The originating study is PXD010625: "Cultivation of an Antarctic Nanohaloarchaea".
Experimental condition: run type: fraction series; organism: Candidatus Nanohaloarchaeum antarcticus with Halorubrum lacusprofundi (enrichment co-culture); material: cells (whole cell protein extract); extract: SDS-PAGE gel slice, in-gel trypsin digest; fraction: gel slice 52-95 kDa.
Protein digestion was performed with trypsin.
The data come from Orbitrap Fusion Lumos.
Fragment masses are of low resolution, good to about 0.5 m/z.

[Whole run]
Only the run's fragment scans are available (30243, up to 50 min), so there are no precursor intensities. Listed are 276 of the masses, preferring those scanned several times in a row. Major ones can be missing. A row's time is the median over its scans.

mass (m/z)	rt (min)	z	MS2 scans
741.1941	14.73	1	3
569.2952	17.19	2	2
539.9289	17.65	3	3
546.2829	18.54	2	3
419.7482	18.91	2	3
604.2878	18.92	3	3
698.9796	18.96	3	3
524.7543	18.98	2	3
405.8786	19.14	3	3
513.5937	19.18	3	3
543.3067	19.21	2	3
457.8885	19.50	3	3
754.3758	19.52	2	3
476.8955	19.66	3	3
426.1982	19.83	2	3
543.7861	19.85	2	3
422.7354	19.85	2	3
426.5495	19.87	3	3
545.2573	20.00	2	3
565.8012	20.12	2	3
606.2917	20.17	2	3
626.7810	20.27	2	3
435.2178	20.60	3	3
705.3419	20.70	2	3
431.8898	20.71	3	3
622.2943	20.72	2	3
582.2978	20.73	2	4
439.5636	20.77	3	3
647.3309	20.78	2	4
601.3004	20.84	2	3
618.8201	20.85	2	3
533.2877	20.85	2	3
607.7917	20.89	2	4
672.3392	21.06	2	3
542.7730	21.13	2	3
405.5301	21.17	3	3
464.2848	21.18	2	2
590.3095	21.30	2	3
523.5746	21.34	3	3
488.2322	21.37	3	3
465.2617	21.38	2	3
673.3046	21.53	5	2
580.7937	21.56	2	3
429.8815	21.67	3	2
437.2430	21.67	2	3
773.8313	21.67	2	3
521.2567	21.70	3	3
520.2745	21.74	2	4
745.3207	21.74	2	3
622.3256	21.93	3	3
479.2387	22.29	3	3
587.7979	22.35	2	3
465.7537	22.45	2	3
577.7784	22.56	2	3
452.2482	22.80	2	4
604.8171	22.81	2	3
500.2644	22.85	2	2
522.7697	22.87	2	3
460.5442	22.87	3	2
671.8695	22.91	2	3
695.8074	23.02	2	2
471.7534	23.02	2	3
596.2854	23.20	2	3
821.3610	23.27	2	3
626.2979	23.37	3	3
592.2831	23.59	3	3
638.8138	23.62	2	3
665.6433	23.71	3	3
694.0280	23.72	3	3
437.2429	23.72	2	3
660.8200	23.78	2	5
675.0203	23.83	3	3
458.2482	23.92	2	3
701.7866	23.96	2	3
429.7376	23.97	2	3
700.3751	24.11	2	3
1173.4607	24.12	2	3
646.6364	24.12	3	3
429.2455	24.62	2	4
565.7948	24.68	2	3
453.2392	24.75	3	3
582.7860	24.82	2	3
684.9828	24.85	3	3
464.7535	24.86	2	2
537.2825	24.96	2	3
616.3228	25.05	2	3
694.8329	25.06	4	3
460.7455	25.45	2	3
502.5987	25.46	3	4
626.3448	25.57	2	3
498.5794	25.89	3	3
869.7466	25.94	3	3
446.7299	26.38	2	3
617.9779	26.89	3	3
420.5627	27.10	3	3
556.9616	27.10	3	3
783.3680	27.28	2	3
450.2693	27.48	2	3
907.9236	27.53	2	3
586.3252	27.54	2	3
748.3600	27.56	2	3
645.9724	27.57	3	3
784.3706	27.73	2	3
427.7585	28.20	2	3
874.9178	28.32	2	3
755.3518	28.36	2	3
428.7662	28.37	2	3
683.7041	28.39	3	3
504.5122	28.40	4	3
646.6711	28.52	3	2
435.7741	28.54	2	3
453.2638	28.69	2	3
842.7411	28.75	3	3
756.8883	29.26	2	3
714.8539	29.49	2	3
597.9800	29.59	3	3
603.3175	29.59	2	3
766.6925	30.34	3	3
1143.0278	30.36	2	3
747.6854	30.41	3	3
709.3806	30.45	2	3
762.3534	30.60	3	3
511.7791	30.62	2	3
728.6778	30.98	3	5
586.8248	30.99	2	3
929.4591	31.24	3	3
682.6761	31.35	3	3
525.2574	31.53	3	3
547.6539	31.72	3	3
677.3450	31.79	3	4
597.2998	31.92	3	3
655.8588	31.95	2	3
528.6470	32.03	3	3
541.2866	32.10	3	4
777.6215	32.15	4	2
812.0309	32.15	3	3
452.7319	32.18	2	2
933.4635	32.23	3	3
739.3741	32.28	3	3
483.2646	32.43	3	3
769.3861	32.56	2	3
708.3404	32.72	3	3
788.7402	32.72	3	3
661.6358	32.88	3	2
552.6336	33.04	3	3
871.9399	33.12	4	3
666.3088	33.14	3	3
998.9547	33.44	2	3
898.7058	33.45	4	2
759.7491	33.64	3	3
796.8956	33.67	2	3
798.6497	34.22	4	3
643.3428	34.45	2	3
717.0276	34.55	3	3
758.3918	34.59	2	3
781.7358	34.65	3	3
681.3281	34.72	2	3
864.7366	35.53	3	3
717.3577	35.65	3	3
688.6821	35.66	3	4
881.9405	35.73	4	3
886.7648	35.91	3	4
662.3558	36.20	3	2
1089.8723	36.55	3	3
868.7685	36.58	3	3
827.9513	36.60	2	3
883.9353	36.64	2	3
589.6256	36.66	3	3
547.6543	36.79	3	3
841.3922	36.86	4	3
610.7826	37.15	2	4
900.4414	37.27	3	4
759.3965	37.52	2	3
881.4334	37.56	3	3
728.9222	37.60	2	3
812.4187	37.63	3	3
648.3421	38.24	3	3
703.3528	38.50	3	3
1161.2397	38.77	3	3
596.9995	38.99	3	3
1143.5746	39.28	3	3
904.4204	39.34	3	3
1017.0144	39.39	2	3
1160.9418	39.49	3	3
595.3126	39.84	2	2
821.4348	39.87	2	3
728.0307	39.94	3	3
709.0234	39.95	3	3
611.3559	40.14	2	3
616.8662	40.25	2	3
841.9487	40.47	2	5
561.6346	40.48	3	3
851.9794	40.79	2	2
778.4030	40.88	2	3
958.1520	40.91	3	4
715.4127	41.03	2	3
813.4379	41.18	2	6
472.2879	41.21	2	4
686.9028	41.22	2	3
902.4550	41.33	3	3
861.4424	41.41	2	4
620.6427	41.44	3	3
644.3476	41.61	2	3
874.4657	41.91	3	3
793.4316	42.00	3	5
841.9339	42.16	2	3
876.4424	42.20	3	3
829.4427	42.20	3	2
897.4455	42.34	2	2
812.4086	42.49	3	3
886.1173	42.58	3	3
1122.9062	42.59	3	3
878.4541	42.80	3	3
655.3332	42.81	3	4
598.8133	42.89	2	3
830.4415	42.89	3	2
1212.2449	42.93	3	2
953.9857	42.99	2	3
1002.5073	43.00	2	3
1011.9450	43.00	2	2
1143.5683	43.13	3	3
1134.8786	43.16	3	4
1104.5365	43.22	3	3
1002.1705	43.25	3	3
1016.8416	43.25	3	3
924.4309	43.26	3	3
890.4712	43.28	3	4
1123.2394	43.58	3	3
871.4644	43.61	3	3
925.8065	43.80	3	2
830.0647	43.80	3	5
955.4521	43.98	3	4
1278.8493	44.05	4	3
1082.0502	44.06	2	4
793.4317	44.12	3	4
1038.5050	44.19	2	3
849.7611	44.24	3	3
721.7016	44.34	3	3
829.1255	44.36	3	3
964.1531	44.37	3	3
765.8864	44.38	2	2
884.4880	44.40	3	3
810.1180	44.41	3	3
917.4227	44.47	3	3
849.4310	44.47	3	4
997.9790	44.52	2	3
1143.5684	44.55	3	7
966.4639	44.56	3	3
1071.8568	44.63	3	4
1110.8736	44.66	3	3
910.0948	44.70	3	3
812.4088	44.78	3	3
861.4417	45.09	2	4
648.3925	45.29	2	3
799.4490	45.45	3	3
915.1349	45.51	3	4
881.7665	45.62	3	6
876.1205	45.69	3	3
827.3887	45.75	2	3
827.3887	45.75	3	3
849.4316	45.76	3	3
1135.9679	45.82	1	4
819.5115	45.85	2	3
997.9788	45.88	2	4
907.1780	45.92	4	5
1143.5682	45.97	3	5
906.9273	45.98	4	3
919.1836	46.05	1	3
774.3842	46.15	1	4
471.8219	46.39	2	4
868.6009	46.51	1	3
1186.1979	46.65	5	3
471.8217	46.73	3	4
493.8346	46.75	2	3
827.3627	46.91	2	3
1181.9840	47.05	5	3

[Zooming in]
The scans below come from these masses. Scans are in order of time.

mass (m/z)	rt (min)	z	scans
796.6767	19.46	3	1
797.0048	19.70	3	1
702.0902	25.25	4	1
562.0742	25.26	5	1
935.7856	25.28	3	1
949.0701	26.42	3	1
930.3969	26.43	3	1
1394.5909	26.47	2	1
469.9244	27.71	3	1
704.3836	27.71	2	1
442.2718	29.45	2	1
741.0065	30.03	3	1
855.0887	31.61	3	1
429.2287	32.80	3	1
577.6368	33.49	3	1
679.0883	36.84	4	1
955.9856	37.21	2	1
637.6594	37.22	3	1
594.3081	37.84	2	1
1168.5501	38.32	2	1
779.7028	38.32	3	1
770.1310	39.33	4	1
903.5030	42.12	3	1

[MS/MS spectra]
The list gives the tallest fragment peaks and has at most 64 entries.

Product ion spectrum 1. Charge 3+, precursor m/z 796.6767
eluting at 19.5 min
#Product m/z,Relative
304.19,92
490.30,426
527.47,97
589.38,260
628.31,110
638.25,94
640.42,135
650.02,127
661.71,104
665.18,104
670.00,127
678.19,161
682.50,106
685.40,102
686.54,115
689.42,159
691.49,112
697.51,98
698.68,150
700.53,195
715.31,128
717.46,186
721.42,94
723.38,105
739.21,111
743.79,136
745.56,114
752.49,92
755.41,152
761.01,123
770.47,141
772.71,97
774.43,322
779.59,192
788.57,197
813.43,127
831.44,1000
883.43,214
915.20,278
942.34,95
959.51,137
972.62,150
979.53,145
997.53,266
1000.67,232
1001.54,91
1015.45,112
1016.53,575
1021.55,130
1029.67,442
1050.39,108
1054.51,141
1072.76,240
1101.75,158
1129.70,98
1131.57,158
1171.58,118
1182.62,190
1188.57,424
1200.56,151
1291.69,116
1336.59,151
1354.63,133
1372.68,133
Top hit: EGGSGGDGRGANGQGDGQGGQVGEER
Reliability: confident
Ion assignments: 304.19 is y2, 490.30 is y4, 589.38 is y5, 715.31 is b17(2+), 717.46 is y6, 755.41 is b9-H2O, 770.47 is b18-H2O(2+), 774.43 is y7, 779.59 is b18(2+), 813.43 is y8-H2O or b10-NH3, 831.44 is y8, 883.43 is b11-H2O, 915.20 is y19(2+), 959.51 is y9, 972.62 is y20(2+), 1015.45 is b12, 1016.53 is y10, 1029.67 is y22(2+), 1054.51 is b13-H2O, 1101.75 is y24(2+), 1131.57 is y11, 1171.58 is y12-NH3, 1188.57 is y12, 1200.56 is b14, 1354.63 is b16-H2O, 1372.68 is b16

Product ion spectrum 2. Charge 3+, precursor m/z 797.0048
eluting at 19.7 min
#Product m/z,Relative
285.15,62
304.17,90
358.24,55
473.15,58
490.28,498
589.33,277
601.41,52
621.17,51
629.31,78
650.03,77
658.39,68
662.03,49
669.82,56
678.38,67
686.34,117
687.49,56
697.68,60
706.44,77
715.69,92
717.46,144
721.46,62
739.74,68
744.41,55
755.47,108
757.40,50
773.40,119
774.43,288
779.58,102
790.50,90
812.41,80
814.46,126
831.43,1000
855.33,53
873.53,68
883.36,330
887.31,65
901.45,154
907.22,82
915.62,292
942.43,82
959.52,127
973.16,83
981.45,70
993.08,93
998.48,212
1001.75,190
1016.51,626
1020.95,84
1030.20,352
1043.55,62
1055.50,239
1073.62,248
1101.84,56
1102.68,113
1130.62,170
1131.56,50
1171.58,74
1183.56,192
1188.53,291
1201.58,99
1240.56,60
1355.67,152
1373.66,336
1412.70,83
Relative to scan 1, this peptide measures about 0.98 Da heavier. The peaks in common include that scan's y5, y6, y7, y8, y9, y10, y12 and y19(2+).
Top hit: EGGSGGDGRGAN(+0.98)GQGDGQGGQVGEER
Reliability: leaning
Also possible: EGGSGGDGRGANGQ(+0.98)GDGQGGQVGEER, doubtful
Ion assignments for the leading candidate: 304.17 is y2, 490.28 is y4, 589.33 is y5, 601.41 is b14(2+), 650.03 is y13-H2O(2+), 715.69 is b17(2+), 717.46 is y6, 757.40 is y7-NH3, 773.40 is b9, 774.43 is y7, 812.41 is b10-H2O, 814.46 is y8-NH3, 831.43 is y8, 873.53 is a11, 883.36 is b11-H2O, 901.45 is b11, 915.62 is y19(2+), 959.52 is y9, 973.16 is y20(2+), 998.48 is b12-H2O or y10-H2O, 1001.75 is y21(2+), 1016.51 is y10, 1030.20 is y22(2+), 1043.55 is b24(2+), 1055.50 is b13-H2O, 1073.62 is y23(2+) or b13, 1130.62 is y25(2+), 1171.58 is y12-NH3, 1183.56 is b14-H2O, 1188.53 is y12, 1201.58 is b14, 1240.56 is b15-H2O, 1355.67 is y14-H2O or b16-H2O, 1373.66 is y14

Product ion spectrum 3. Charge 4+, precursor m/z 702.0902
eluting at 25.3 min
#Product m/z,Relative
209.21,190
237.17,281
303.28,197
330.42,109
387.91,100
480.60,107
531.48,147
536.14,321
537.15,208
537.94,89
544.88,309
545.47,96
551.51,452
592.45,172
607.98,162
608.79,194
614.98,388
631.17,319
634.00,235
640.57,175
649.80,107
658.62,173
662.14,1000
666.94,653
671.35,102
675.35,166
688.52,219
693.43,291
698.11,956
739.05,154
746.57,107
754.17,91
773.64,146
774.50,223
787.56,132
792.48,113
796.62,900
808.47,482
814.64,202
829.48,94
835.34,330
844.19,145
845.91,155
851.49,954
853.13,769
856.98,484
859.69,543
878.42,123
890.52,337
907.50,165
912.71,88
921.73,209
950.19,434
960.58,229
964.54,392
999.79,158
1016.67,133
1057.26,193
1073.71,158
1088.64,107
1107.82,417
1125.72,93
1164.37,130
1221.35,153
Top hit: HVQNITDVGHLTDDGDQGEDKVEKR
Reliability: confident
Ion assignments: 209.21 is a2, 237.17 is b2, 303.28 is y2, 330.42 is y5(2+), 387.91 is y6(2+), 531.48 is y4 or y14(3+), 544.88 is y9(2+), 551.51 is b10(2+), 592.45 is b5, 607.98 is b11(2+), 614.98 is y16(3+), 634.00 is y17(3+), 658.62 is b12(2+), 666.94 is y18(3+), 675.35 is b6-H2O, 688.52 is y12(2+), 693.43 is b6, 739.05 is y20(3+), 773.64 is b14(2+), 774.50 is y6, 787.56 is y14-H2O(2+), 796.62 is y14(2+), 808.47 is b7, 814.64 is y22(3+), 835.34 is b23(3+), 853.13 is y15(2+), 859.69 is b16(2+), 890.52 is b8-NH3 or y24(3+), 907.50 is b8, 921.73 is y16(2+), 950.19 is y17(2+), 960.58 is y8, 964.54 is b9, 999.79 is y18(2+), 1016.67 is b19(2+), 1057.26 is y19(2+), 1088.64 is y9, 1107.82 is y20(2+), 1164.37 is y21(2+), 1221.35 is y22(2+)

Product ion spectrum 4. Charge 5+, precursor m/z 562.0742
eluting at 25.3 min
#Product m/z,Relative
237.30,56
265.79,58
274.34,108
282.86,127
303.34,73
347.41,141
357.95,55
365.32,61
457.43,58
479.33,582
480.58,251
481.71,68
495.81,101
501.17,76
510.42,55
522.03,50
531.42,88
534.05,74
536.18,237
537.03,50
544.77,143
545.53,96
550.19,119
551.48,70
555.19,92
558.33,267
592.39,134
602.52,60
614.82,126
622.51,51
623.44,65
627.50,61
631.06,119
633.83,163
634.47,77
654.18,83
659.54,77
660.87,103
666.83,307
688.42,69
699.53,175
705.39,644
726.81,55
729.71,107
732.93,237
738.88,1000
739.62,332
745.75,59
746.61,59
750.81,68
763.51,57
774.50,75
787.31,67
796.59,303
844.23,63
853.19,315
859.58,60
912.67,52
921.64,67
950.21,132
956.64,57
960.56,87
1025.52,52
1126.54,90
Top hit: HVQNITDVGHLTDDGDQGEDKVEKR isolated at M+1
Reliability: confident
Ion assignments: 237.30 is b2, 303.34 is y2, 347.41 is b6(2+), 365.32 is b3, 479.33 is b4, 531.42 is y4, 544.77 is y9(2+), 551.48 is b10(2+), 558.33 is p-H2O(5+), 592.39 is b5, 602.52 is y10(2+), 614.82 is y16(3+), 631.06 is y11(2+), 633.83 is y17(3+), 659.54 is y5, 666.83 is y18(3+), 688.42 is y12(2+), 705.39 is y19(3+), 738.88 is y20(3+), 745.75 is y13(2+), 774.50 is y6, 796.59 is y14(2+), 853.19 is y15(2+), 859.58 is b16(2+), 921.64 is y16(2+), 950.21 is y17(2+), 960.56 is y8

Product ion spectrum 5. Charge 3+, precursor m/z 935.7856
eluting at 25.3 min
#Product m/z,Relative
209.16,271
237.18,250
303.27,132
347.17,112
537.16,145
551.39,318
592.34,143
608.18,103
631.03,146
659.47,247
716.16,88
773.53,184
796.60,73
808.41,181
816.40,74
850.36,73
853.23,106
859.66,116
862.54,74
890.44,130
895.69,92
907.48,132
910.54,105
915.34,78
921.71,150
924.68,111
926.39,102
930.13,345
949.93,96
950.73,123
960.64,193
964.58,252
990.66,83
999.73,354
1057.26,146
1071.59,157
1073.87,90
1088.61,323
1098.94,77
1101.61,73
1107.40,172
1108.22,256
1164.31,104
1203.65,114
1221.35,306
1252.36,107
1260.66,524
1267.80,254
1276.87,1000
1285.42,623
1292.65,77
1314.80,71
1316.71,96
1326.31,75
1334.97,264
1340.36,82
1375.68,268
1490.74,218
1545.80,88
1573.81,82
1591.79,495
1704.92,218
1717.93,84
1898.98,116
Same neutral mass as scan 3, at another charge and at about the same time. Recurring here: that scan's y15(2+), y16(2+), y17(2+), y18(2+), y19(2+), y20(2+), y21(2+) and y22(2+).
Top hit: HVQNITDVGHLTDDGDQGEDKVEKR
Reliability: confident
Ion assignments: 209.16 is a2, 237.18 is b2, 303.27 is y2, 347.17 is b6(2+) or b3-H2O, 551.39 is b10(2+), 592.34 is b5, 608.18 is b11(2+), 631.03 is y11(2+), 659.47 is y5, 716.16 is b13(2+), 773.53 is b14(2+), 796.60 is y14(2+), 808.41 is b7, 850.36 is b16-H2O(2+), 853.23 is y15(2+), 859.66 is b16(2+), 890.44 is b8-NH3 or y24(3+), 907.48 is b8, 921.71 is y16(2+), 930.13 is p-H2O(3+), 949.93 is y17(2+), 960.64 is y8, 964.58 is b9, 990.66 is y18-H2O(2+), 999.73 is y18(2+), 1057.26 is y19(2+), 1071.59 is y9-NH3, 1073.87 is b20(2+), 1088.61 is y9, 1101.61 is b10, 1107.40 is y20(2+), 1164.31 is y21(2+), 1203.65 is y10, 1221.35 is y22(2+), 1252.36 is b23(2+), 1260.66 is y11, 1285.42 is y23(2+), 1334.97 is y24(2+), 1375.68 is y12, 1490.74 is y13, 1545.80 is b14, 1573.81 is y14-H2O, 1591.79 is y14, 1704.92 is y15, 1717.93 is b16, 1898.98 is y17

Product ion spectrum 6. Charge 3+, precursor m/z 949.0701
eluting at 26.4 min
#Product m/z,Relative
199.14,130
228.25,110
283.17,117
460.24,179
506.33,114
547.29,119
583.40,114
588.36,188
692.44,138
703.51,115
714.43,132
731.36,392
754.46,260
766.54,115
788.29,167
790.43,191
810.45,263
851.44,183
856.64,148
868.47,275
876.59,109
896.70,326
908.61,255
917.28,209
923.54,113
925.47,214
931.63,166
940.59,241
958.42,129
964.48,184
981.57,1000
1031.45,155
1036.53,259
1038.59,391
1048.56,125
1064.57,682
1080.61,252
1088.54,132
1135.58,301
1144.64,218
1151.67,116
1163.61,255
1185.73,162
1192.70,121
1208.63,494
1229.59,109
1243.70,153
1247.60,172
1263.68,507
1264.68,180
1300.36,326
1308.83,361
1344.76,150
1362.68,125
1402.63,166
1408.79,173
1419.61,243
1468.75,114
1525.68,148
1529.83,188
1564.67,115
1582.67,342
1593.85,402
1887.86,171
Top hit: INPDRVDGNPGQYD(+57.02)TDYHPSSPDND
Reliability: tentative
Also possible: INPDRVDGNPGQYDTDYH(+57.02)PSSPDND, doubtful; INPDRVDGNPGQYDTD(+57.02)YHPSSPDND, doubtful
Ion assignments for the leading candidate: 228.25 is b2, 460.24 is y4, 547.29 is y5, 731.36 is y7, 810.45 is b7, 851.44 is y8-NH3, 868.47 is y8, 964.48 is b9-NH3, 981.57 is b9, 1031.45 is y9, 1135.58 is b11, 1229.59 is y11-H2O, 1247.60 is y11, 1263.68 is b12, 1264.68 is b12+i, 1419.61 is y12, 1564.67 is y13-H2O, 1582.67 is y13

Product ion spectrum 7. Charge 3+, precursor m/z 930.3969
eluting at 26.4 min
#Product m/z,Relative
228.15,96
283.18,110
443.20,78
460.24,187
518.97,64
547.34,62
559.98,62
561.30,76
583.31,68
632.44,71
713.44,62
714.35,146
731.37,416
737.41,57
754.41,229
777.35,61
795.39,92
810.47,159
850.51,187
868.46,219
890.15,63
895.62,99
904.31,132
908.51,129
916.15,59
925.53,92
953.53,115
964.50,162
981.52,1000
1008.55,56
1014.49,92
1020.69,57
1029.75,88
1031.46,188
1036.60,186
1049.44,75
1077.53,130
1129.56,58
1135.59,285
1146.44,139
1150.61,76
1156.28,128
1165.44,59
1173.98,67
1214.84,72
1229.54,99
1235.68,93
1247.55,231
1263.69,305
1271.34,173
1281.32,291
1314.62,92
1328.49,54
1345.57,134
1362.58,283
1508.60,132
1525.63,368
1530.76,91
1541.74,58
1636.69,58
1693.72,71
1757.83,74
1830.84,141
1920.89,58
Top hit: INPDRVDGNPGQYDTDYHPSSPDND isolated at M+1
Reliability: confident
Ion assignments: 228.15 is b2, 443.20 is y4-NH3, 460.24 is y4, 547.34 is y5, 632.44 is b12(2+), 731.37 is y7, 754.41 is y13-H2O(2+), 810.47 is b7, 850.51 is b8-NH3, 868.46 is y8, 895.62 is y16-H2O(2+), 904.31 is y16(2+), 953.53 is a9, 964.50 is b9-NH3, 981.52 is b9, 1014.49 is y9-NH3, 1020.69 is b18-H2O(2+), 1029.75 is b18(2+), 1031.46 is y9, 1129.56 is y10-NH3, 1135.59 is b11, 1146.44 is y10, 1156.28 is b21-H2O(2+), 1229.54 is y11-H2O, 1235.68 is a12, 1247.55 is y11, 1263.69 is b12, 1271.34 is b23(2+), 1281.32 is y23(2+), 1345.57 is y12-NH3, 1362.58 is y12, 1508.60 is y13-NH3, 1525.63 is y13, 1541.74 is b14, 1636.69 is y14-NH3, 1693.72 is y15-NH3, 1757.83 is b16, 1920.89 is b17

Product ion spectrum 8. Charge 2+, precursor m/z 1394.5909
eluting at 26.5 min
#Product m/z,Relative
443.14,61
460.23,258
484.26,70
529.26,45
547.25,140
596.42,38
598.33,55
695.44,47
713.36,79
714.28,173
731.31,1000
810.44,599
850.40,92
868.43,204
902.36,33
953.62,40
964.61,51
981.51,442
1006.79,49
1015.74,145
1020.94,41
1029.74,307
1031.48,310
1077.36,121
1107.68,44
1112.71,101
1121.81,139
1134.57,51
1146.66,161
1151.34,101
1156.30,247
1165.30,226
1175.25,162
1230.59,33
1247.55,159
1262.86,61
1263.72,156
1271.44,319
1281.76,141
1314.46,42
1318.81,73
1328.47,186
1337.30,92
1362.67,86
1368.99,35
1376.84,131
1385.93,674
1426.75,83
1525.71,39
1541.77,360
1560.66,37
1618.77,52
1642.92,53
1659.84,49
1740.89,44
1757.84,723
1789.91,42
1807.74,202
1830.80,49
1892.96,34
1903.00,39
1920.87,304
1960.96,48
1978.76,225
Top hit: INPDRVDGNPGQYDTDYHPSSPDND
Reliability: confident
Ion assignments: 443.14 is y4-NH3, 460.23 is y4, 529.26 is y5-H2O, 547.25 is y5, 596.42 is b5, 695.44 is b6, 713.36 is y7-H2O, 714.28 is y7-NH3, 731.31 is y7, 810.44 is b7, 850.40 is y8-H2O or b8-NH3, 868.43 is y8, 953.62 is a9, 964.61 is b9-NH3, 981.51 is b9, 1029.74 is b18(2+), 1031.48 is y9, 1107.68 is a11, 1112.71 is b20-H2O(2+), 1121.81 is b20(2+), 1146.66 is y10, 1165.30 is b21(2+), 1175.25 is y21(2+), 1230.59 is y11-NH3, 1247.55 is y11, 1263.72 is b12, 1271.44 is b23(2+), 1362.67 is y12, 1385.93 is p-H2O(2+), 1426.75 is b13, 1525.71 is y13, 1541.77 is b14, 1642.92 is b15, 1740.89 is b16-NH3, 1757.84 is b16, 1807.74 is y16, 1892.96 is a17, 1903.00 is b17-H2O, 1920.87 is b17, 1978.76 is y18

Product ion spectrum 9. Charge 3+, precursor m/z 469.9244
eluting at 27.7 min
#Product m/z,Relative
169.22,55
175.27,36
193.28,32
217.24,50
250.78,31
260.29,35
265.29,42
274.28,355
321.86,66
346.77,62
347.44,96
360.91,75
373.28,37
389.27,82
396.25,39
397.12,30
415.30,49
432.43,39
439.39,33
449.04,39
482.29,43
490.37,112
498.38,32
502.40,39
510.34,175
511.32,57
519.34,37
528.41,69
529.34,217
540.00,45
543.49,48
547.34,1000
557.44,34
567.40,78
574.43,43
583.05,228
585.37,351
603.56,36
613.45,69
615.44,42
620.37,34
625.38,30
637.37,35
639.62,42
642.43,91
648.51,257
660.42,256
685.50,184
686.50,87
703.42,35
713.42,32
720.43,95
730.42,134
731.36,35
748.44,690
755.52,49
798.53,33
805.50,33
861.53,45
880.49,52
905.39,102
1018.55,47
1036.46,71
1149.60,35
Top hit: KTQGIGYLGTDVR
Reliability: confident
Ion assignments: 175.27 is y1, 274.28 is y2, 389.27 is y3, 415.30 is b4, 490.37 is y4, 510.34 is b10(2+) or b5-H2O, 528.41 is b5, 529.34 is y5-H2O, 547.34 is y5, 567.40 is b6-H2O, 585.37 is b6, 642.43 is y6-H2O, 660.42 is y6, 720.43 is a7, 730.42 is b7-H2O, 731.36 is b7-H2O+i, 748.44 is b7, 805.50 is y7-H2O, 861.53 is b8, 880.49 is y8

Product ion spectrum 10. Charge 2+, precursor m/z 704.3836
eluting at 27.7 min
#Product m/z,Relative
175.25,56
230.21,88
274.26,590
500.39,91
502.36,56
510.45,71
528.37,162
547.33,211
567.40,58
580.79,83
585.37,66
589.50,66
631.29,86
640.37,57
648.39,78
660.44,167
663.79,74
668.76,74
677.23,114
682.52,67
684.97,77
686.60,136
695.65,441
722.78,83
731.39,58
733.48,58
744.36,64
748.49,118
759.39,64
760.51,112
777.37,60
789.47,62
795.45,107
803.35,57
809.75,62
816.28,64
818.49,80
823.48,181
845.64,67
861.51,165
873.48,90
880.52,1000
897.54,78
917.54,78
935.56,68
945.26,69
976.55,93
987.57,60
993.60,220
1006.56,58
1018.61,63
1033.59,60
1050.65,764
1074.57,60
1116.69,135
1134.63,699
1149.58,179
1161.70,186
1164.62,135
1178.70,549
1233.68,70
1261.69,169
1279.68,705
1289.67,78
The same neutral mass as scan 9, in a different charge state and at about the same time. The peaks in common include scan 9's b6, b7, b8, y1, y2, y5, y6 and y8.
Top hit: KTQGIGYLGTDVR
Reliability: confident
Ion assignments: 175.25 is y1, 230.21 is b2, 274.26 is y2, 500.39 is a5, 510.45 is b5-H2O, 528.37 is b5, 547.33 is y5, 567.40 is b6-H2O, 585.37 is b6, 640.37 is y12(2+), 660.44 is y6, 695.65 is p-H2O(2+), 731.39 is b7-NH3, 748.49 is b7, 823.48 is y7, 861.51 is b8, 880.52 is y8, 976.55 is y9-NH3, 993.60 is y9, 1033.59 is y10-NH3, 1050.65 is y10, 1116.69 is b11-H2O, 1134.63 is b11, 1161.70 is y11-NH3, 1178.70 is y11, 1233.68 is b12, 1261.69 is y12-H2O, 1279.68 is y12

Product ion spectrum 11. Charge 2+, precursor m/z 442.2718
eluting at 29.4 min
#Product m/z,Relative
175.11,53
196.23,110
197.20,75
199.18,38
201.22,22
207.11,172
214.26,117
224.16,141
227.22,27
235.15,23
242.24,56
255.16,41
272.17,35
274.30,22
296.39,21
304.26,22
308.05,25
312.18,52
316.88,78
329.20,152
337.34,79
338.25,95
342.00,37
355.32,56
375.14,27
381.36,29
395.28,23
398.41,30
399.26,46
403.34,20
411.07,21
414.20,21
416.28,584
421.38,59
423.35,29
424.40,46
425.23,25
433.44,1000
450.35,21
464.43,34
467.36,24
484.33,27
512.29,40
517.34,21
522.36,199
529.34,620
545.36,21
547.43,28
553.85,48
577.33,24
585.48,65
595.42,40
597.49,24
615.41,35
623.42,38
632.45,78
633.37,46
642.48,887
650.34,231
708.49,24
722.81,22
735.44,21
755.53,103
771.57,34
Top hit: QLLLSGPR
Reliability: confident
Ion assignments: 175.11 is y1, 214.26 is a2, 224.16 is b2-H2O, 242.24 is b2, 255.16 is y2-NH3, 272.17 is y2, 312.18 is y3-NH3, 329.20 is y3, 337.34 is b3-H2O, 338.25 is b3-NH3, 355.32 is b3, 399.26 is y4-NH3, 416.28 is y4, 433.44 is p-H2O(2+), 450.35 is b4-H2O, 512.29 is y5-NH3, 529.34 is y5, 595.42 is b6-NH3, 642.48 is y6, 755.53 is y7

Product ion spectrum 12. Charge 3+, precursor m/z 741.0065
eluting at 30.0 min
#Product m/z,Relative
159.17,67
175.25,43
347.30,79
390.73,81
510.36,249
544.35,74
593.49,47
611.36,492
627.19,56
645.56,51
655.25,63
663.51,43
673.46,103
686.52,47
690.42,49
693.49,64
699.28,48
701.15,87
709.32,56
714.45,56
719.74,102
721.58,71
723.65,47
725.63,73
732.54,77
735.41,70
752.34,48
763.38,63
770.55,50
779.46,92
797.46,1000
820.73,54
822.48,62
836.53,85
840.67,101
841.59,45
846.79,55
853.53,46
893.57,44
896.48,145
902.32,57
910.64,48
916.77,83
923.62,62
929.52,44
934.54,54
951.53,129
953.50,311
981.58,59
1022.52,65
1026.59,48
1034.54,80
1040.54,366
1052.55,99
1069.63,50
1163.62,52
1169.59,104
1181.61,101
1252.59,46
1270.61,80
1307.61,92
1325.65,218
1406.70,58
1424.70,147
Top hit: TKSNIEYDTESGVWTYGDR
Reliability: confident
Ion assignments: 159.17 is Imm-W, 175.25 is y1, 347.30 is y3, 510.36 is y4, 544.35 is b5, 611.36 is y5, 663.51 is b12(2+), 673.46 is b6, 693.49 is y12(2+), 779.46 is y6-H2O, 797.46 is y6, 836.53 is b7, 896.48 is y7, 934.54 is b8-NH3, 951.53 is b8, 953.50 is y8, 1022.52 is y9-H2O, 1034.54 is b9-H2O, 1040.54 is y9, 1052.55 is b9, 1163.62 is b10-H2O, 1169.59 is y10, 1181.61 is b10, 1252.59 is y11-H2O, 1270.61 is y11, 1307.61 is b12-H2O, 1325.65 is b12, 1406.70 is b13-H2O, 1424.70 is b13

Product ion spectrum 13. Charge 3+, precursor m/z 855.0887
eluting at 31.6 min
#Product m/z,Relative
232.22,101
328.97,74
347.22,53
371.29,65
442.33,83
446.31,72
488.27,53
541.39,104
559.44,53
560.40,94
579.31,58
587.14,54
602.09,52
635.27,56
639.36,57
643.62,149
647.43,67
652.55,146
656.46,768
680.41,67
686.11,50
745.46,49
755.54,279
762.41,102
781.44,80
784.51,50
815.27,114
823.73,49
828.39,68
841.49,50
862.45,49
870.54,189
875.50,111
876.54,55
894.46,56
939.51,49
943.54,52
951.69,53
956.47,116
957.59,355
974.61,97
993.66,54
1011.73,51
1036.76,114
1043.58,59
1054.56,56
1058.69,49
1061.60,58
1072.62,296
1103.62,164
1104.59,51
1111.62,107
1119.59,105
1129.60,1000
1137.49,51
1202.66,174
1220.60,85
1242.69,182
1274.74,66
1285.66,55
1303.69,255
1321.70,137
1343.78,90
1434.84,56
Top hit: unknown

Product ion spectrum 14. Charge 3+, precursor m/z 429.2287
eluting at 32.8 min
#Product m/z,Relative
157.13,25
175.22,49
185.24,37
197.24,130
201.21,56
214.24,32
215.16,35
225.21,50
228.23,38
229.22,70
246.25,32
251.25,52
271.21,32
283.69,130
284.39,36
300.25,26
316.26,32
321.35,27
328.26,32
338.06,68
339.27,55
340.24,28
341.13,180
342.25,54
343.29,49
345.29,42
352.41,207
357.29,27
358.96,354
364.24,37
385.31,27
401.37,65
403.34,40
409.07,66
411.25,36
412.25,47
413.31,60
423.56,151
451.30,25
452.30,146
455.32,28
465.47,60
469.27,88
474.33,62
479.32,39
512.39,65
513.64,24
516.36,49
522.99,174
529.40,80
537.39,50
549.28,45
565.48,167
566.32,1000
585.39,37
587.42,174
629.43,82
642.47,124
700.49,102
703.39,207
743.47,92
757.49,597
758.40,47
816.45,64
Top hit: QLDLLHPMYR
Reliability: confident
Ion assignments: 157.13 is y1-H2O, 175.22 is y1, 214.24 is a2, 225.21 is b2-NH3, 352.41 is y5(2+) or b6-NH3(2+), 357.29 is b3, 423.56 is p-H2O(3+), 452.30 is b4-H2O, 469.27 is y3, 522.99 is y8(2+), 549.28 is y4-NH3, 566.32 is y4, 703.39 is y5, 816.45 is y6

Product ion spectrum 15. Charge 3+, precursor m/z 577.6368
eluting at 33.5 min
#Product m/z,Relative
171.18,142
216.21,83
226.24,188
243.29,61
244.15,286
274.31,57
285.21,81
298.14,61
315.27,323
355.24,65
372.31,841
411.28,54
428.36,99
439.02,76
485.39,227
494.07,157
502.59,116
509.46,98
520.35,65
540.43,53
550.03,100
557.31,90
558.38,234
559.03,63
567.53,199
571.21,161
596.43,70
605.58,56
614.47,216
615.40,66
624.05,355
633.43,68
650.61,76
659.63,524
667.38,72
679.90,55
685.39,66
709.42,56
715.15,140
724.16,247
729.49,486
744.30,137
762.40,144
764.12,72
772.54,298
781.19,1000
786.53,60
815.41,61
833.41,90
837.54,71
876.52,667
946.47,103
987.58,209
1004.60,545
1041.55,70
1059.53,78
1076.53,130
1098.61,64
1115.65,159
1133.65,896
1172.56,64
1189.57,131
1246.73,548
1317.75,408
Top hit: GINEALEQFDEIPKK
Reliability: confident
Ion assignments: 171.18 is b2, 285.21 is b3, 372.31 is y3, 428.36 is b8(2+), 439.02 is y7(2+), 485.39 is y4, 494.07 is y8-H2O(2+), 558.38 is y9-H2O(2+), 567.53 is y9(2+), 596.43 is y5-H2O, 614.47 is y5, 615.40 is y5+i, 624.05 is y10(2+) or b11(2+), 659.63 is y11(2+), 709.42 is b7-H2O, 715.15 is y12-H2O(2+), 724.16 is y12(2+), 729.49 is y6, 781.19 is y13(2+), 876.52 is y7, 987.58 is y8-NH3, 1004.60 is y8, 1115.65 is y9-H2O, 1133.65 is y9, 1246.73 is y10, 1317.75 is y11

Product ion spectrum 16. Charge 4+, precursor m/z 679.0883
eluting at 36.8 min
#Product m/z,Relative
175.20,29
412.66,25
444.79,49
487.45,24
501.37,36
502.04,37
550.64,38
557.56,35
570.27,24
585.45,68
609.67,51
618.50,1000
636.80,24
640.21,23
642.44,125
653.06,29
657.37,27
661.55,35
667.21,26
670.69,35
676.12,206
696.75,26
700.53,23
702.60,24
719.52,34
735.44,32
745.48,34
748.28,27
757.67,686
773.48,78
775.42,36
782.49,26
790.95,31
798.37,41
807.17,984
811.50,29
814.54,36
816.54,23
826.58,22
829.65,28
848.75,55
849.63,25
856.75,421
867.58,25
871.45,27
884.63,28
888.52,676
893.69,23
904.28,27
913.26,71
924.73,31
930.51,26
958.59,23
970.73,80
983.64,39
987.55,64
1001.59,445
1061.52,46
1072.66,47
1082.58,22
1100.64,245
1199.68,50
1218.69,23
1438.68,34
Top hit: VREDGEAEDVGVEDLEVDDRVLVR
Reliability: fairly confident
Also possible: RLDSLGMDLVVYDPYISEERADR isolated at M+1, doubtful
Ion assignments for the leading candidate: 175.20 is y1, 557.56 is b5, 642.44 is y5, 757.67 is y6, 807.17 is b15(2+) or y14(2+), 856.75 is y15(2+), 983.64 is b9-H2O, 1001.59 is b9, 1100.64 is b10 or y9

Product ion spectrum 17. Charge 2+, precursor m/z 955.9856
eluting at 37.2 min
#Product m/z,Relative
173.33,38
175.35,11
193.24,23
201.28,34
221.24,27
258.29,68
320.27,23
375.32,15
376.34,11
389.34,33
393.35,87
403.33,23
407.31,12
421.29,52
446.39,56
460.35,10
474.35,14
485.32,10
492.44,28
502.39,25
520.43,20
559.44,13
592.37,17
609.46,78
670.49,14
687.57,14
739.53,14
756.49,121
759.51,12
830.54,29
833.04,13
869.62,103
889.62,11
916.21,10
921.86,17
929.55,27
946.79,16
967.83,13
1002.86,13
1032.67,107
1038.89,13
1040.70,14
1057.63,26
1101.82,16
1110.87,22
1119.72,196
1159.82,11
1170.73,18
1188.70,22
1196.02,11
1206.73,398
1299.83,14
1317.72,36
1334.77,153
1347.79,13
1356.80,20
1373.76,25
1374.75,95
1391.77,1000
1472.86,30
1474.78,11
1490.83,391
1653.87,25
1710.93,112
Top hit: SIGYVGQSSYLFYGTIR
Reliability: confident
Ion assignments: 173.33 is a2, 201.28 is b2, 258.29 is b3, 389.34 is y3, 393.35 is a4, 403.33 is b4-H2O, 421.29 is b4, 446.39 is y4, 492.44 is a5, 502.39 is b5-H2O, 520.43 is b5, 559.44 is b6-H2O, 609.46 is y5, 756.49 is y6, 869.62 is y7, 1032.67 is y8, 1119.72 is y9, 1188.70 is y10-H2O, 1206.73 is y10, 1317.72 is y11-NH3, 1334.77 is y11, 1373.76 is y12-H2O, 1374.75 is y12-NH3, 1391.77 is y12, 1472.86 is y13-H2O, 1490.83 is y13, 1653.87 is y14, 1710.93 is y15

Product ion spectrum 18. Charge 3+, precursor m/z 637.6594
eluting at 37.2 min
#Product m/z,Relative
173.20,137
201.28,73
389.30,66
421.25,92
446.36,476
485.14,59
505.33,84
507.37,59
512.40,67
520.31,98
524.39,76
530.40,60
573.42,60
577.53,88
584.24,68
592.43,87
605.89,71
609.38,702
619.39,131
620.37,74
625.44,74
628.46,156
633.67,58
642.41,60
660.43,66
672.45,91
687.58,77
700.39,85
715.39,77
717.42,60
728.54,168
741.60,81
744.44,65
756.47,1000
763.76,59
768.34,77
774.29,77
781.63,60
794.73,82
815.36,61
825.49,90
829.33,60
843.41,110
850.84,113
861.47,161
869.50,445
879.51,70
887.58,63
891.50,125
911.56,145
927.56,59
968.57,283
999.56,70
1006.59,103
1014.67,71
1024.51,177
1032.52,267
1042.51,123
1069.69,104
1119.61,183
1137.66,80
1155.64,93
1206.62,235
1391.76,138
The same neutral mass as scan 17, at another charge and at about the same time. The peaks in common include that scan's y4, y5, y6, y7, y8, y9, y10 and y12.
Top hit: SIGYVGQSSYLFYGTIR
Reliability: confident
Ion assignments: 173.20 is a2, 201.28 is b2, 389.30 is y3, 421.25 is b4, 446.36 is y4, 520.31 is b5, 592.43 is y5-NH3, 609.38 is y5, 756.47 is y6, 861.47 is b9-H2O, 869.50 is y7, 879.51 is b9, 1024.51 is b10-H2O, 1032.52 is y8, 1042.51 is b10, 1119.61 is y9, 1137.66 is b11-H2O, 1155.64 is b11, 1206.62 is y10, 1391.76 is y12

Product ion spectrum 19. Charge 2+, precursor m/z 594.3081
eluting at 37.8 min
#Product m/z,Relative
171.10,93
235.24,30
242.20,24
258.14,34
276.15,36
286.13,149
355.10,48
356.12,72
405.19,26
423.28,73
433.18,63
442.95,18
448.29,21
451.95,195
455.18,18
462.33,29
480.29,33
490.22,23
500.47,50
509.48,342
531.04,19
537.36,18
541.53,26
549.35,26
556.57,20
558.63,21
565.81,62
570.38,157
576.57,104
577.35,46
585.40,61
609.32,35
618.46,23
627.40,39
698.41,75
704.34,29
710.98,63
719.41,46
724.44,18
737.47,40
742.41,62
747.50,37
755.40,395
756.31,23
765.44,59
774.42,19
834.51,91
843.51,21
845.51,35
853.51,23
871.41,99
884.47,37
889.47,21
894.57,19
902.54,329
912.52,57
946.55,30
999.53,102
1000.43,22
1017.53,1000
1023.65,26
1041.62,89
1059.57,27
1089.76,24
Top hit: GIDFGKFFEK
Reliability: confident
Ion assignments: 171.10 is b2, 276.15 is y2, 286.13 is b3, 423.28 is y3, 433.18 is b4, 451.95 is y7(2+), 490.22 is b5, 509.48 is y8(2+), 565.81 is y9(2+), 570.38 is y4, 585.40 is p-H2O(2+), 618.46 is b6, 698.41 is y5, 747.50 is b7-H2O, 755.40 is y6, 756.31 is y6+i, 765.44 is b7, 894.57 is b8-H2O, 902.54 is y7, 912.52 is b8, 999.53 is y8-H2O, 1017.53 is y8, 1041.62 is b9

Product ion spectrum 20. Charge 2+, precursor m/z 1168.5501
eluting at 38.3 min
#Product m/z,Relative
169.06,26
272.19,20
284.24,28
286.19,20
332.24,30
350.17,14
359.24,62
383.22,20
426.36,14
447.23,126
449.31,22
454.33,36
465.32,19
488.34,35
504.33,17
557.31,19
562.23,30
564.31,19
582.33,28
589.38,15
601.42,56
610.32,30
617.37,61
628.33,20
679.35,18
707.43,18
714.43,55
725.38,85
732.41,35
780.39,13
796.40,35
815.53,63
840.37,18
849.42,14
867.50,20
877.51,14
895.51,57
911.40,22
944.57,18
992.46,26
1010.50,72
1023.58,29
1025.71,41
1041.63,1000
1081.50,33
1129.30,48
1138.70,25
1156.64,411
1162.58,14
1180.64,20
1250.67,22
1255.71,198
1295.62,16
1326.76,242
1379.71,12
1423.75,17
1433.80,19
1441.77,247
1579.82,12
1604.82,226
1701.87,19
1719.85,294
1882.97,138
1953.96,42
Top hit: GLDPAYDYDAVDPETLLESPR
Reliability: confident
Ion assignments: 272.19 is y2, 286.19 is b3, 359.24 is y3, 383.22 is b4, 454.33 is b5, 488.34 is y4, 601.42 is y5, 617.37 is b6, 732.41 is b7, 815.53 is y7, 895.51 is b8, 944.57 is y8, 992.46 is b9-H2O, 1010.50 is b9, 1023.58 is y9-H2O, 1041.63 is y9, 1081.50 is b10, 1138.70 is y10-H2O, 1156.64 is y10, 1162.58 is b11-H2O, 1180.64 is b11, 1255.71 is y11, 1295.62 is b12, 1326.76 is y12, 1423.75 is y13-H2O, 1441.77 is y13, 1604.82 is y14, 1701.87 is y15-H2O, 1719.85 is y15, 1882.97 is y16, 1953.96 is y17

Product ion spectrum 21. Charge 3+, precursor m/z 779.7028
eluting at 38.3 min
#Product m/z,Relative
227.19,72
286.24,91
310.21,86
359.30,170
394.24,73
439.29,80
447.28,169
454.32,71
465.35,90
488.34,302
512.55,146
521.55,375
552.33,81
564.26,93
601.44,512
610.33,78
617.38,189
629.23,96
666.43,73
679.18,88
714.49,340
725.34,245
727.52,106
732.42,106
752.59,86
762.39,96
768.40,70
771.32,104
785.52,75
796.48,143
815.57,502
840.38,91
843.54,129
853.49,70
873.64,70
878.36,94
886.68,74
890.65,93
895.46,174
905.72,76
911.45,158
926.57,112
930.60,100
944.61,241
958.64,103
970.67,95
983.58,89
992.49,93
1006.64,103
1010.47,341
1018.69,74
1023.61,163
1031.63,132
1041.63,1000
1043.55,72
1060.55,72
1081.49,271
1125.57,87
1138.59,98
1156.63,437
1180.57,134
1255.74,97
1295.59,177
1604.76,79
Top hit: GLDPAYDYDAVDPETLLESPR isolated at M+1
Reliability: confident
Ion assignments: 286.24 is b3, 359.30 is y3, 454.32 is b5, 488.34 is y4, 521.55 is y9(2+), 601.44 is y5, 617.38 is b6, 714.49 is y6, 732.42 is b7, 752.59 is b14-H2O(2+), 815.57 is y7, 895.46 is b8, 926.57 is y8-H2O, 944.61 is y8, 992.49 is b9-H2O, 1010.47 is b9, 1023.61 is y9-H2O, 1041.63 is y9, 1081.49 is b10, 1156.63 is y10, 1180.57 is b11, 1255.74 is y11, 1295.59 is b12

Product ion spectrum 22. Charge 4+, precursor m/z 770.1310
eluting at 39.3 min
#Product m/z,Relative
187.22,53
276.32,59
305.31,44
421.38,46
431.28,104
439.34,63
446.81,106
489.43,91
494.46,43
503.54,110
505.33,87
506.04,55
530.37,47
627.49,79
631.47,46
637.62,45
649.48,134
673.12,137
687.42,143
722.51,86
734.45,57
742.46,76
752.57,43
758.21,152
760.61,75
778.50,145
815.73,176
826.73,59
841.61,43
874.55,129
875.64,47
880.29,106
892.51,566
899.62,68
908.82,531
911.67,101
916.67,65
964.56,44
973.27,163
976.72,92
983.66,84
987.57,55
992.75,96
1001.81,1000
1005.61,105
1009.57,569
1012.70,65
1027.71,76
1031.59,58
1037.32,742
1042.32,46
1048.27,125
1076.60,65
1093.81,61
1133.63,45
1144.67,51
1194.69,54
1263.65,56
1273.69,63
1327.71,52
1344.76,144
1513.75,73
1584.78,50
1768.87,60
Top hit: EHTAPIENLAGEGEDAVAEIDRVGDAIASK
Reliability: confident
Ion assignments: 305.31 is y3, 421.38 is b4-H2O, 439.34 is b4, 446.81 is b8(2+), 489.43 is y5, 503.54 is b9(2+), 631.47 is b6-H2O, 637.62 is y12(2+), 649.48 is b6, 673.12 is y13(2+), 722.51 is y14(2+), 742.46 is y8-H2O, 758.21 is y15(2+), 760.61 is y8, 778.50 is b7, 815.73 is y16(2+), 874.55 is b8-H2O, 875.64 is b8-H2O+i, 880.29 is y17(2+), 892.51 is b8, 908.82 is y18(2+), 916.67 is y9, 973.27 is y19(2+), 983.66 is y29(3+), 987.57 is b9-H2O, 992.75 is y20-H2O(2+), 1001.81 is y20(2+), 1005.61 is b9, 1031.59 is y10, 1037.32 is y21(2+), 1076.60 is b10, 1093.81 is y22(2+), 1133.63 is b11, 1144.67 is y11, 1273.69 is y12, 1327.71 is y13-NH3, 1344.76 is y13

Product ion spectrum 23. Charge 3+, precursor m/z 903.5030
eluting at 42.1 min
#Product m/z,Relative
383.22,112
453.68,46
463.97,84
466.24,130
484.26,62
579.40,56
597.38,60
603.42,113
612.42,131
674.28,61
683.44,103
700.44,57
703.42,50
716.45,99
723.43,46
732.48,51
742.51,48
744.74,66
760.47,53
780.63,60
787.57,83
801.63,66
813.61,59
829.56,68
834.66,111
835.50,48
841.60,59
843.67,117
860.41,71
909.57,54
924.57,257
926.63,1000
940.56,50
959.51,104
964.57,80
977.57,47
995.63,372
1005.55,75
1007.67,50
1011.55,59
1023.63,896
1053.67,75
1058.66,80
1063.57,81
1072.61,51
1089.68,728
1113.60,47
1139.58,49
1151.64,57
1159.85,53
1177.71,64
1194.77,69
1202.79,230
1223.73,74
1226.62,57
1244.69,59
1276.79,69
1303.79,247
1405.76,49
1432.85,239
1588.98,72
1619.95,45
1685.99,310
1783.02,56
Top hit: QRLVDAPSGVPGVETLYPLLLESVR
Reliability: confident
Ion assignments: 463.97 is y8(2+), 603.42 is y5, 612.42 is b5, 683.44 is b6, 703.42 is b14(2+), 716.45 is y6, 780.63 is b7, 801.63 is b16-H2O(2+), 829.56 is y7, 834.66 is y15-H2O(2+), 843.67 is y15(2+), 909.57 is y8-NH3, 924.57 is b9, 926.63 is y8, 940.56 is b18(2+), 995.63 is a10, 1023.63 is b10, 1053.67 is b20(2+), 1072.61 is y9-NH3, 1089.68 is y9, 1177.71 is b12, 1202.79 is y10, 1276.79 is b13, 1303.79 is y11, 1405.76 is b14, 1432.85 is y12, 1588.98 is y14, 1619.95 is b16, 1685.99 is y15, 1783.02 is b17

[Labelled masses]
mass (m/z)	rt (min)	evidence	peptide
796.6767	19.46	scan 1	EGGSGGDGRGANGQGDGQGGQVGEER
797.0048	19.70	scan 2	EGGSGGDGRGAN(+0.98)GQGDGQGGQVGEER (site uncertain)
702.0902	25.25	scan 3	HVQNITDVGHLTDDGDQGEDKVEKR
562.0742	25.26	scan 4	HVQNITDVGHLTDDGDQGEDKVEKR isolated at M+1
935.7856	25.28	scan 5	HVQNITDVGHLTDDGDQGEDKVEKR
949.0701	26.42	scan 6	INPDRVDGNPGQYD(+57.02)TDYHPSSPDND (uncertain)
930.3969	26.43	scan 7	INPDRVDGNPGQYDTDYHPSSPDND isolated at M+1
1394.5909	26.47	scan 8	INPDRVDGNPGQYDTDYHPSSPDND
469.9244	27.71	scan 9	KTQGIGYLGTDVR
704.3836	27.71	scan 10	KTQGIGYLGTDVR
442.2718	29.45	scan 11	QLLLSGPR
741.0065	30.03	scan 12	TKSNIEYDTESGVWTYGDR
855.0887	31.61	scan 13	unassigned
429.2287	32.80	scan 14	QLDLLHPMYR
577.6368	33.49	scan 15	GINEALEQFDEIPKK
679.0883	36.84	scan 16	VREDGEAEDVGVEDLEVDDRVLVR
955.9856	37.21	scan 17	SIGYVGQSSYLFYGTIR
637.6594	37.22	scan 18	SIGYVGQSSYLFYGTIR
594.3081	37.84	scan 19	GIDFGKFFEK
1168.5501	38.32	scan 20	GLDPAYDYDAVDPETLLESPR
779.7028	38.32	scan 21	GLDPAYDYDAVDPETLLESPR isolated at M+1
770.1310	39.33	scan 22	EHTAPIENLAGEGEDAVAEIDRVGDAIASK
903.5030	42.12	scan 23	QRLVDAPSGVPGVETLYPLLLESVR